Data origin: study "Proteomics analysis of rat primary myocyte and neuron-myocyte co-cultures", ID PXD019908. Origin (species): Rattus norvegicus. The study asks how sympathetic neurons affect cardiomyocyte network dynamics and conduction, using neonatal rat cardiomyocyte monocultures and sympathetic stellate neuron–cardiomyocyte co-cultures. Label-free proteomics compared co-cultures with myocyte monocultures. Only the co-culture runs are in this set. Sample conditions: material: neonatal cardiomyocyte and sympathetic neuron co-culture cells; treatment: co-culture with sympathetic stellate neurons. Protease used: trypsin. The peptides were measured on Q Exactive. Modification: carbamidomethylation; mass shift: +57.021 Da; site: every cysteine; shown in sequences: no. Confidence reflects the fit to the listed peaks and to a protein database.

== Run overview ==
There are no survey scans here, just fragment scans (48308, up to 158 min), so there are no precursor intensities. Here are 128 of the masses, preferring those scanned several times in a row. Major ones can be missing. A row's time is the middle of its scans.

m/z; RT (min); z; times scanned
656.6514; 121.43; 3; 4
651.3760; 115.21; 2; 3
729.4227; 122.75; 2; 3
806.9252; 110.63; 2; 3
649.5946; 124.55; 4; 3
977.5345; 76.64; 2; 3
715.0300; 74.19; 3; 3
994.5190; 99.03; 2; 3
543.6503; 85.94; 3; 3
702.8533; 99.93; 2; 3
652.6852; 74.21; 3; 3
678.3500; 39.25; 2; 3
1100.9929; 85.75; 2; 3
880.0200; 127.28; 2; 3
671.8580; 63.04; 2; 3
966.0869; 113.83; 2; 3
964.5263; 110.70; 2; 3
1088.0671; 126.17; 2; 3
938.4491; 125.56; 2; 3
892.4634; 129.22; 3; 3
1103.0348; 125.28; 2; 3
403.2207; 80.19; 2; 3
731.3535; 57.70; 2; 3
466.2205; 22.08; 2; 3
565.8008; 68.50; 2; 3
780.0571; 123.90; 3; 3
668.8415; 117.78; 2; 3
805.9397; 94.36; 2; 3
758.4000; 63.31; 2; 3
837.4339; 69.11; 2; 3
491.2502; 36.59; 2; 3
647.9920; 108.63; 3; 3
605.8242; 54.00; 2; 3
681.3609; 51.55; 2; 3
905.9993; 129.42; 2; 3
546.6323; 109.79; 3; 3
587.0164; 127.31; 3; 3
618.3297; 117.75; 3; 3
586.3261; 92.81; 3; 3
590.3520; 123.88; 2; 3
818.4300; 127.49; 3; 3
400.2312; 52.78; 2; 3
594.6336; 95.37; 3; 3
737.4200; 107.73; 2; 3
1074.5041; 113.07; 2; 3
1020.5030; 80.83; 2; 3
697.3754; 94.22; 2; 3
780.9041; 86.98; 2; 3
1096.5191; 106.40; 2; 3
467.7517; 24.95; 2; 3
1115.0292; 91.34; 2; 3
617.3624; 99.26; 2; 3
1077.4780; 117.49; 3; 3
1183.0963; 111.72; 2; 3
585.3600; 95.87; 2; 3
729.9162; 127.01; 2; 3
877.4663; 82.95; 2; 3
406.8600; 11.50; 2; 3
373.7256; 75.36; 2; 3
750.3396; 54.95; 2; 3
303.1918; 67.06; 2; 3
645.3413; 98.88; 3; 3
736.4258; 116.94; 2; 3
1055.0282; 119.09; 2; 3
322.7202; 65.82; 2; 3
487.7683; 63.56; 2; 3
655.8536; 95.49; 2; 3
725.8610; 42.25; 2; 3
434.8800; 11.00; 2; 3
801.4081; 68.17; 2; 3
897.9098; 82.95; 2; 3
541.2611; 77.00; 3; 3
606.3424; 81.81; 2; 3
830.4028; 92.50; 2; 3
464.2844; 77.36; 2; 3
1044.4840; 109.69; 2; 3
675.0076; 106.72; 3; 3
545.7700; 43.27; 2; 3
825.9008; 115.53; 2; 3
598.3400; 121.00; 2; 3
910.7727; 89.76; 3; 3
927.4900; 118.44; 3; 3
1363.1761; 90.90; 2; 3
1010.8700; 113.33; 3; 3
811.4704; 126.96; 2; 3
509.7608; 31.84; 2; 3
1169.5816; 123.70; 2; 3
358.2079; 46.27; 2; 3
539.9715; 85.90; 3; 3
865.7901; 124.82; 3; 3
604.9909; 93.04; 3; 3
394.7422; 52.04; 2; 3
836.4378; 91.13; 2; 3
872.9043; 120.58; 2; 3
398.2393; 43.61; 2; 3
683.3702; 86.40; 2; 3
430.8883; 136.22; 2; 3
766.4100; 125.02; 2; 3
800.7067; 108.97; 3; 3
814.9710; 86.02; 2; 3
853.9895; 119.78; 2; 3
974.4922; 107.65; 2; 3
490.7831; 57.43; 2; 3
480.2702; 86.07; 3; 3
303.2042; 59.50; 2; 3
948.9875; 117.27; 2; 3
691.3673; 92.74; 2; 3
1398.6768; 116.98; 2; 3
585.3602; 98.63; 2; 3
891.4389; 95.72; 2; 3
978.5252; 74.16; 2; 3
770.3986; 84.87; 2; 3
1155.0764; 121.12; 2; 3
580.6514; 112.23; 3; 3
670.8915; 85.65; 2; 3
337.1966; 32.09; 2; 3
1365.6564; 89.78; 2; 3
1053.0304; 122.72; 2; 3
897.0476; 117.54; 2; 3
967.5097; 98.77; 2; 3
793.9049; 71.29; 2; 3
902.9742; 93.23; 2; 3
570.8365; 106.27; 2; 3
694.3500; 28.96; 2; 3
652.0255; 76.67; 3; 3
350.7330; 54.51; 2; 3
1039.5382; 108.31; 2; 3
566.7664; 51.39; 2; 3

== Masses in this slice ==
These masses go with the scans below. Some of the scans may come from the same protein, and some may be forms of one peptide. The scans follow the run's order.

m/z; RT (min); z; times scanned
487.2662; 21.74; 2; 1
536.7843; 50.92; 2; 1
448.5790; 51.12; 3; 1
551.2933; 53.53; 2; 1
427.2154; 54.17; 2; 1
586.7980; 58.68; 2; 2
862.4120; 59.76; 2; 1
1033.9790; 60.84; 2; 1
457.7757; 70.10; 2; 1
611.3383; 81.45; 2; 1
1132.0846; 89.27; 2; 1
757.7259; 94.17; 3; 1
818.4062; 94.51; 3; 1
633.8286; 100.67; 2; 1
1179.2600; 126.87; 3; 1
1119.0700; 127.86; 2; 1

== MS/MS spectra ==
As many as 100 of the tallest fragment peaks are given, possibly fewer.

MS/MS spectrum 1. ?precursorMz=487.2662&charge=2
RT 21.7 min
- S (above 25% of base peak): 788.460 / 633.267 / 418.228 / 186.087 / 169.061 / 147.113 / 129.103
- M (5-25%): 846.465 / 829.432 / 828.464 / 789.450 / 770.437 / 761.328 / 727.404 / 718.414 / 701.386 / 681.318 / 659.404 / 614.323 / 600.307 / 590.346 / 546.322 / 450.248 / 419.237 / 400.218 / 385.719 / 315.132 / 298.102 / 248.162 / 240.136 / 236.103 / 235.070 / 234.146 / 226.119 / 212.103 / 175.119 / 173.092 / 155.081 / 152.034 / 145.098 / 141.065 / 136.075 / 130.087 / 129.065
Explained peaks: 129.103 -> y1-H2O; 130.087 -> y1-NH3; 147.113 -> y1; 169.061 -> b2-NH3; 186.087 -> b2; 234.146 -> y2; 298.102 -> b3-NH3; 315.132 -> b3; 385.719 -> y7-H2O(2+); 400.218 -> y4-H2O; 418.228 -> y4; 450.248 -> y8-NH3(2+); 546.322 -> y5; 659.404 -> y6; 770.437 -> y7-H2O; 788.460 -> y7
Candidate sequences:
* GQEIKPSSK [0.99]

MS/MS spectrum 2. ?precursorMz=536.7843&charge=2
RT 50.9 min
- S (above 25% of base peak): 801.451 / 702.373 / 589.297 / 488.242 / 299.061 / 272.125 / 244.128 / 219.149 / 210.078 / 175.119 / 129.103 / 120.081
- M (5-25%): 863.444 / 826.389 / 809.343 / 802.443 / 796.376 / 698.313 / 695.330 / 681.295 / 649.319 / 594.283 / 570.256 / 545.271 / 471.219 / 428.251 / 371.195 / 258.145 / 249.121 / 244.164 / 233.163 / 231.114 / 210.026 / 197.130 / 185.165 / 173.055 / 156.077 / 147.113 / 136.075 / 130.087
Explained peaks: 173.055 -> b2; 175.119 -> y1; 244.128 -> a3; 272.125 -> b3; 371.195 -> b4; 471.219 -> y4-NH3; 488.242 -> y4; 589.297 -> y5; 702.373 -> y6; 801.451 -> y7
Candidate sequences:
* DGVVITPSER [0.99]

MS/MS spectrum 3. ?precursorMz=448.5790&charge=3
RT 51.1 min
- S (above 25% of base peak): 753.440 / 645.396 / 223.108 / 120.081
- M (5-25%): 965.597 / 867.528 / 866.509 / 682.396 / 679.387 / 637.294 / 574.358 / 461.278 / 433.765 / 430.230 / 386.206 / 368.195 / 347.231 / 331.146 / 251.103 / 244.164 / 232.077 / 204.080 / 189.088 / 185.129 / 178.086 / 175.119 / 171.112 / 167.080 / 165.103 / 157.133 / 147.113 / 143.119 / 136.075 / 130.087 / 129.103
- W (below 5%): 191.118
Explained peaks: 120.081 -> F immonium; 129.103 -> y1-H2O; 130.087 -> y1-NH3; 147.113 -> y1; 244.164 -> y2; 331.146 -> internal-CAV; 433.765 -> y8(2+); 682.396 -> y6; 753.440 -> y7; 866.509 -> y8; 965.597 -> y9
Candidate sequences:
* FCAVIAGRPQPK [0.99]

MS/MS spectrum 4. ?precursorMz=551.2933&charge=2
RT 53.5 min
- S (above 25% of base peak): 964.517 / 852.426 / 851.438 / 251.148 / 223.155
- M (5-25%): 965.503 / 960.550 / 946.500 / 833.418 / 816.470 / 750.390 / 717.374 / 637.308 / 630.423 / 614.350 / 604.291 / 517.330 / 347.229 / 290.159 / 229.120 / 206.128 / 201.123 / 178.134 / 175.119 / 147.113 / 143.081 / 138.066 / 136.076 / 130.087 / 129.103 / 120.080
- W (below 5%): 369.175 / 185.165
Explained peaks: 120.080 -> F immonium; 175.119 -> y1; 201.123 -> internal-LS; 223.155 -> a2; 251.148 -> b2; 637.308 -> y5; 750.390 -> y6; 833.418 -> y7-H2O; 851.438 -> y7; 946.500 -> y8-H2O; 964.517 -> y8
Candidate sequences:
* HLTLSNNFR [0.99]

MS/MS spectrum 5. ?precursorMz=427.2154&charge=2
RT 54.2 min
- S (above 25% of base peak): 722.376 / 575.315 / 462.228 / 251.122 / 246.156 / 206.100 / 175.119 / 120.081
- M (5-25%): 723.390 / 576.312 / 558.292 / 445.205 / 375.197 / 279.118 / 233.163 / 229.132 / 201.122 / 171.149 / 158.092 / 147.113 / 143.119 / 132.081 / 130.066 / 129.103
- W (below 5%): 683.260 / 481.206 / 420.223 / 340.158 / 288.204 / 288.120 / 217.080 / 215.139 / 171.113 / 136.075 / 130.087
Explained peaks: 120.081 -> F immonium; 158.092 -> y1-NH3; 175.119 -> y1; 201.122 -> internal-IS; 217.080 -> internal-SE; 229.132 -> y2-NH3; 246.156 -> y2; 251.122 -> a2; 279.118 -> b2; 288.120 -> internal-SEA; 375.197 -> y3; 445.205 -> y4-NH3; 462.228 -> y4; 558.292 -> y5-NH3; 575.315 -> y5; 722.376 -> y6
Candidate sequences:
* MFISEAR [0.99]

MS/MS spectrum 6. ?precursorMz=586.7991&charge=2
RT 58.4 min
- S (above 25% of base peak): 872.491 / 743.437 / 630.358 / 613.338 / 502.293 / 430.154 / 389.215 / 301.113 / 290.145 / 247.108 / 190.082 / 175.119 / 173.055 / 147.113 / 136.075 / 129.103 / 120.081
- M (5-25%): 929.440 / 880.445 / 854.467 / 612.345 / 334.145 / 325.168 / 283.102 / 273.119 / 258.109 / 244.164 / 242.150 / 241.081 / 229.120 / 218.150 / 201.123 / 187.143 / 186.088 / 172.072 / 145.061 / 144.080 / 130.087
Explained peaks: 145.061 -> a2; 173.055 -> b2; 175.119 -> y1; 186.088 -> internal-GQ; 242.150 -> internal-LQ; 258.109 -> internal-QE; 273.119 -> a3; 283.102 -> b3-H2O; 290.145 -> y2; 301.113 -> b3; 389.215 -> y3; 430.154 -> b4; 502.293 -> y4; 612.345 -> y5-H2O; 630.358 -> y5; 743.437 -> y6; 854.467 -> y7-H2O; 872.491 -> y7
Candidate sequences:
* DGQELQIVDR [0.99]

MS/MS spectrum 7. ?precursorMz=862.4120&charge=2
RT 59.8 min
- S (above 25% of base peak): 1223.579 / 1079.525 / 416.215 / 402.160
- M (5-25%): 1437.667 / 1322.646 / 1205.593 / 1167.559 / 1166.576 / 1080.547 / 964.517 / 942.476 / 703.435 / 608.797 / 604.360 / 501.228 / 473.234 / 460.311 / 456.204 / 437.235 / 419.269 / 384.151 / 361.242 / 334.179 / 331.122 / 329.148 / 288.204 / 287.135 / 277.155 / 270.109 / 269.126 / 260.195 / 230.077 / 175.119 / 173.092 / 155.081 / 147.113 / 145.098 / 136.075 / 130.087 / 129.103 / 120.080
Explained peaks: 129.103 -> y1-H2O; 130.087 -> y1-NH3; 145.098 -> a2; 147.113 -> y1; 155.081 -> b2-H2O; 173.092 -> b2; 230.077 -> internal-ND; 260.195 -> y2; 269.126 -> b3-H2O; 270.109 -> b3-NH3; 287.135 -> b3; 331.122 -> internal-TND; 361.242 -> y3; 384.151 -> b4-H2O; 402.160 -> b4; 460.311 -> y4; 473.234 -> a5; 501.228 -> b5; 604.360 -> y6; 703.435 -> y7; 964.517 -> y9; 1079.525 -> y10; 1166.576 -> y11; 1205.593 -> y12-H2O; 1223.579 -> y12; 1322.646 -> y13; 1437.667 -> y14
Candidate sequences:
* ATNDVGSDTCVGSVTLK [0.99]

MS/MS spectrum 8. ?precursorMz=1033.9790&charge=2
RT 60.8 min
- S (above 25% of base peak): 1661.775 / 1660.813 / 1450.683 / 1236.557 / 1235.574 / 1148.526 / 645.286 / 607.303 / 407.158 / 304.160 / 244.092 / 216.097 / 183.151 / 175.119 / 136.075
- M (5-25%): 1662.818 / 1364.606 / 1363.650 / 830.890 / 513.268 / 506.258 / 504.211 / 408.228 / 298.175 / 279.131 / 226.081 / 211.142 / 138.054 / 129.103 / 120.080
Explained peaks: 136.075 -> Y immonium; 175.119 -> y1; 183.151 -> internal-PL-CO; 211.142 -> internal-PL; 216.097 -> a2; 226.081 -> b2-H2O; 244.092 -> b2; 298.175 -> internal-PLS; 304.160 -> y2; 407.158 -> b3; 504.211 -> b4; 506.258 -> y4; 513.268 -> internal-PLSQS; 607.303 -> y5; 830.890 -> y15(2+); 1148.526 -> y10; 1235.574 -> y11; 1363.650 -> y12; 1450.683 -> y13; 1660.813 -> y15
Candidate sequences:
* NEYPLSQSPNCGITTTER [0.99]

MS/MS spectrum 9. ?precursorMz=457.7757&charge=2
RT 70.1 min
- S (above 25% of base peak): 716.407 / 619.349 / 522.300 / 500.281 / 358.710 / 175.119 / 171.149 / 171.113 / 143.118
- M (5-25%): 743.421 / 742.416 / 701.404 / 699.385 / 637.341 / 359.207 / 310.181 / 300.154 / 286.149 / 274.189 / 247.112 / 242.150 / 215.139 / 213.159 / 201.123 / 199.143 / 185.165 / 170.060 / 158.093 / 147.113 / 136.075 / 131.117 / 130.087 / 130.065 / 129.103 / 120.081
Explained peaks: 120.081 -> F immonium; 158.093 -> y1-NH3; 171.149 -> a2; 175.119 -> y1; 199.143 -> b2; 310.181 -> y5(2+); 358.710 -> y6(2+); 522.300 -> y4; 619.349 -> y5; 699.385 -> y6-NH3; 716.407 -> y6
Candidate sequences:
* VVPPSFIR [0.95]

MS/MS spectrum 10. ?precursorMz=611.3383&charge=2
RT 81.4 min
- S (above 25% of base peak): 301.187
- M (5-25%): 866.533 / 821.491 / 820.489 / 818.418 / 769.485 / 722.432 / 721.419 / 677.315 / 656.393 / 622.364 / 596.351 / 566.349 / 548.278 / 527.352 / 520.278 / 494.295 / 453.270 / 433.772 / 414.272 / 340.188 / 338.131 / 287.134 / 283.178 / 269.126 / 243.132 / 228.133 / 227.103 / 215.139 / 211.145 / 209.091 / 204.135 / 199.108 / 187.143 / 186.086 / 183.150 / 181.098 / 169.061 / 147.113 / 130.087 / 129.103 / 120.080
Explained peaks: 129.103 -> y1-H2O; 130.087 -> y1-NH3; 147.113 -> y1; 183.150 -> internal-PL-CO; 199.108 -> a2; 204.135 -> y2; 209.091 -> b2-H2O; 211.145 -> internal-PL; 215.139 -> internal-LE-CO; 227.103 -> b2; 243.132 -> internal-LE; 283.178 -> y3-H2O; 301.187 -> y3; 338.131 -> b3-H2O; 340.188 -> internal-EPL; 414.272 -> y4; 433.772 -> y8(2+); 453.270 -> internal-PLEI; 527.352 -> y5; 548.278 -> b5-H2O; 656.393 -> y6; 677.315 -> b6-H2O; 769.485 -> y7; 866.533 -> y8
Candidate sequences:
* EPEPLEILPGK [0.99]

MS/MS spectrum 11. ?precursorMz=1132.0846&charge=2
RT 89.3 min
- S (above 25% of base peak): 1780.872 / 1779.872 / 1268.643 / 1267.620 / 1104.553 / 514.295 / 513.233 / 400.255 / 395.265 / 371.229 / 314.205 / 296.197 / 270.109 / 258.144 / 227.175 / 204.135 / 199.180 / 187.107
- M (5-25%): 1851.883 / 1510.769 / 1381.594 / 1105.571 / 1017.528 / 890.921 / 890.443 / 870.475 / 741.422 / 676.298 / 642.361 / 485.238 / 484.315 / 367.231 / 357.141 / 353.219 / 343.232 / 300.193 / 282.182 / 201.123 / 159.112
Explained peaks: 187.107 -> y2-NH3; 199.180 -> a2; 201.123 -> internal-IS; 204.135 -> y2; 227.175 -> b2; 258.144 -> internal-SVA; 270.109 -> internal-PGD; 282.182 -> internal-ISV-H2O; 296.197 -> b3-H2O; 300.193 -> internal-ISV; 314.205 -> b3; 357.141 -> internal-PGDS; 371.229 -> internal-ISVA; 395.265 -> b4-H2O; 400.255 -> y4; 484.315 -> b5; 513.233 -> internal-PGDSGV; 514.295 -> y5; 642.361 -> y6; 741.422 -> y7; 870.475 -> y8; 890.443 -> y17(2+); 1017.528 -> y9; 1104.553 -> y10; 1267.620 -> y11; 1510.769 -> y14; 1779.872 -> y17; 1780.872 -> y17 isotope
Candidate sequences:
* IISVAPGDSGVYSFEVQNPVGK [0.99]

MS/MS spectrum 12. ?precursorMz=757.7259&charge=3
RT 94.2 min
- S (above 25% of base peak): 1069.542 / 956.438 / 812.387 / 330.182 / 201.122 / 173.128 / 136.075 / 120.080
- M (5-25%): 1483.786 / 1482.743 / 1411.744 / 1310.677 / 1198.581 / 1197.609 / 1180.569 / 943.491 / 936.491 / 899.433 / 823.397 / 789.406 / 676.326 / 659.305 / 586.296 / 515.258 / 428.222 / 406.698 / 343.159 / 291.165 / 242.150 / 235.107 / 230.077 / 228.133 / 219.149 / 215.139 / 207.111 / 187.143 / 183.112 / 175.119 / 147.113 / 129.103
Explained peaks: 120.080 -> F immonium; 129.103 -> y1-H2O; 147.113 -> y1; 173.128 -> a2; 183.112 -> b2-H2O; 187.143 -> internal-TL-CO; 201.122 -> b2; 207.111 -> internal-SF-CO; 215.139 -> internal-TL; 228.133 -> internal-NI; 230.077 -> internal-DN; 235.107 -> internal-SF; 242.150 -> internal-LQ; 291.165 -> y3; 330.182 -> b3-H2O; 343.159 -> internal-DNI; 406.698 -> y8(2+); 428.222 -> y4; 515.258 -> y5; 586.296 -> y6; 659.305 -> b6-NH3; 676.326 -> b6; 789.406 -> b7; 812.387 -> y8; 899.433 -> y9; 943.491 -> b9-H2O; 956.438 -> y10; 1069.542 -> y11; 1180.569 -> y12-NH3; 1197.609 -> y12; 1310.677 -> y13; 1411.744 -> y14; 1482.743 -> y15
Candidate sequences:
* ISFVDNIATLQLGSPEASHSGK [0.99]

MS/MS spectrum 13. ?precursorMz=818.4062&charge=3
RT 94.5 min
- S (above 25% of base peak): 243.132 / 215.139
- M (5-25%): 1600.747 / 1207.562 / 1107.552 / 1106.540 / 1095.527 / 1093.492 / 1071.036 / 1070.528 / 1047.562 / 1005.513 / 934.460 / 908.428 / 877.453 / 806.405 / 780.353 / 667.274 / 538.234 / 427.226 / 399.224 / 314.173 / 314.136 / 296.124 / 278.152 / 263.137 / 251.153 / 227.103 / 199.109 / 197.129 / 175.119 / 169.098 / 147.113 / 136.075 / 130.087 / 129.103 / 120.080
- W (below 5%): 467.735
Explained peaks: 129.103 -> y1-H2O; 130.087 -> y1-NH3; 147.113 -> y1; 169.098 -> internal-AP; 199.109 -> internal-PE-CO; 215.139 -> a2; 227.103 -> internal-PE; 243.132 -> b2; 278.152 -> y2; 314.173 -> b3; 427.226 -> internal-QIGQ; 538.234 -> y4; 667.274 -> y5; 780.353 -> y6; 908.428 -> y7; 1070.528 -> y18(2+); 1071.036 -> y18(2+) isotope; 1093.492 -> y9; 1600.747 -> y13
Candidate sequences:
* LEAPESILHEQIGQQIEMEMK [0.99]

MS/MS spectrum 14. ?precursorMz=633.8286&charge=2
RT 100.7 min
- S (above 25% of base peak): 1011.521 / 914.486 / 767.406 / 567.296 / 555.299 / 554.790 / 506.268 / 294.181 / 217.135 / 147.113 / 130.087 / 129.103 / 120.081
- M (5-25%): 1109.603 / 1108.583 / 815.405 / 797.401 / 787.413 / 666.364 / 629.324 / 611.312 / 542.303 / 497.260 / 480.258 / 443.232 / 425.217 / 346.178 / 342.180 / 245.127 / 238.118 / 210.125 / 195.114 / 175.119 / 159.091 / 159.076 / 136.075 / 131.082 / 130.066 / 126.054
Explained peaks: 120.081 -> F immonium; 129.103 -> y1-H2O; 130.087 -> y1-NH3; 131.082 -> a2; 147.113 -> y1; 159.076 -> b2; 159.091 -> W immonium; 195.114 -> internal-PP; 217.135 -> internal-PF-CO; 238.118 -> b3-H2O; 245.127 -> internal-PF; 294.181 -> y2; 342.180 -> internal-PPF; 346.178 -> internal-PFT; 443.232 -> internal-TPPF; 480.258 -> y3; 497.260 -> y8-H2O(2+); 506.268 -> y8(2+); 554.790 -> y9(2+); 567.296 -> y4; 666.364 -> y5; 767.406 -> y6; 787.413 -> b8; 914.486 -> y7; 1011.521 -> y8; 1108.583 -> y9
Candidate sequences:
* GTPPFTVSWFK [0.99]

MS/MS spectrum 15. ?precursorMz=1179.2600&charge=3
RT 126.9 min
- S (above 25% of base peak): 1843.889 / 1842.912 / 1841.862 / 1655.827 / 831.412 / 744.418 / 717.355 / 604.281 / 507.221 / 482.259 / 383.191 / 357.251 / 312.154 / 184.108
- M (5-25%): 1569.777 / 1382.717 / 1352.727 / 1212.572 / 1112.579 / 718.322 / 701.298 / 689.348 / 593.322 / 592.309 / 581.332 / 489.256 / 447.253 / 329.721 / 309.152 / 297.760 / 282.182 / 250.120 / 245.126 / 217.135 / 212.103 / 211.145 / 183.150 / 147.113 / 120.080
Explained peaks: 120.080 -> F immonium; 147.113 -> y1; 184.108 -> a2; 212.103 -> b2; 282.182 -> internal-PLA; 309.152 -> b3; 312.154 -> internal-PVD; 357.251 -> y3; 383.191 -> internal-APVD; 482.259 -> y9-NH3(2+); 507.221 -> internal-PFFD; 581.332 -> internal-PVDAVV; 604.281 -> internal-PPFFD; 701.298 -> b6-NH3; 718.322 -> b6; 744.418 -> y7; 831.412 -> b7; 1112.579 -> b10; 1382.717 -> y12; 1655.827 -> y15; 1841.862 -> y17
Candidate sequences:
* NPPFFDIPLAPVDAVVGESADLECHVTGTQPIK with an M+2 precursor [0.90]

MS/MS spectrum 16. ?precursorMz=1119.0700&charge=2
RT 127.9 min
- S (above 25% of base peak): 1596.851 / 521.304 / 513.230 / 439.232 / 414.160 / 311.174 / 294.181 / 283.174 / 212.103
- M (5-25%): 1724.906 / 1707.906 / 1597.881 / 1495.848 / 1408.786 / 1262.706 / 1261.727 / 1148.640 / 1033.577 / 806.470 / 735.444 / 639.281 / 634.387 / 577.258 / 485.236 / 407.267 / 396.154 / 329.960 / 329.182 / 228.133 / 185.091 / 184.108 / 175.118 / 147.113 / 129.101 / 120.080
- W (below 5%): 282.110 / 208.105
Explained peaks: 120.080 -> F immonium; 129.101 -> y1-H2O; 147.113 -> y1; 184.108 -> internal-PN-CO; 185.091 -> internal-SP; 212.103 -> internal-PN; 228.133 -> internal-VQ; 282.110 -> b3-H2O; 294.181 -> y2; 311.174 -> internal-PNV; 329.182 -> internal-VQT; 396.154 -> b4-H2O; 407.267 -> y3; 414.160 -> b4; 439.232 -> internal-PNVQ; 485.236 -> a5; 513.230 -> b5; 521.304 -> y4; 634.387 -> y5; 735.444 -> y6; 806.470 -> y7; 1148.640 -> y10; 1261.727 -> y11; 1408.786 -> y12; 1596.851 -> y14; 1707.906 -> y15-NH3; 1724.906 -> y15
Candidate sequences:
* DSPNVQTSFLDNIATLNIFK [0.99]

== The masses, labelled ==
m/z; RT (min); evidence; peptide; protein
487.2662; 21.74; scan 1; GQEIKPSSK; Ttn
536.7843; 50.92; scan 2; DGVVITPSER; Ttn
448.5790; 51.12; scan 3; FCAVIAGRPQPK; Ttn
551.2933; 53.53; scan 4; HLTLSNNFR; Ttn
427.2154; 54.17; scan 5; MFISEAR; Ttn
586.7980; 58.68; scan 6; DGQELQIVDR; Ttn
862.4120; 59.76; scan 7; ATNDVGSDTCVGSVTLK; Ttn
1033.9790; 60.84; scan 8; NEYPLSQSPNCGITTTER; Ttn
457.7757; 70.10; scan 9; VVPPSFIR; Ttn
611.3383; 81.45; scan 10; EPEPLEILPGK; Ttn
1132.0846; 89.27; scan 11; IISVAPGDSGVYSFEVQNPVGK; Ttn
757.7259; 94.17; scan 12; ISFVDNIATLQLGSPEASHSGK; Ttn
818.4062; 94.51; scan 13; LEAPESILHEQIGQQIEMEMK; Ttn
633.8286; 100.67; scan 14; GTPPFTVSWFK; Ttn
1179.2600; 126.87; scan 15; NPPFFDIPLAPVDAVVGESADLECHVTGTQPIK with an M+2 precursor; Ttn
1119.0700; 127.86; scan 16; DSPNVQTSFLDNIATLNIFK; Ttn

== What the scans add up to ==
- Scans 1, 2, 3, 4, 5, 6, 7, 8, 9, 10, 11, 12, 13, 14, 15 and 16: 16 peptides of Titin (Ttn, A0A8I5ZUN3). These scans cover residues 2080-2088, 2169-2177, 2604-2613, 2716-2722, 2769-2780, 2944-2964, 5409-5419, 5533-5542, 6111-6132, 6249-6256, 6474-6491, 6984-7000, 7156-7177, 7311-7321, 7610-7629 and 7662-7694 of its 33800 residues.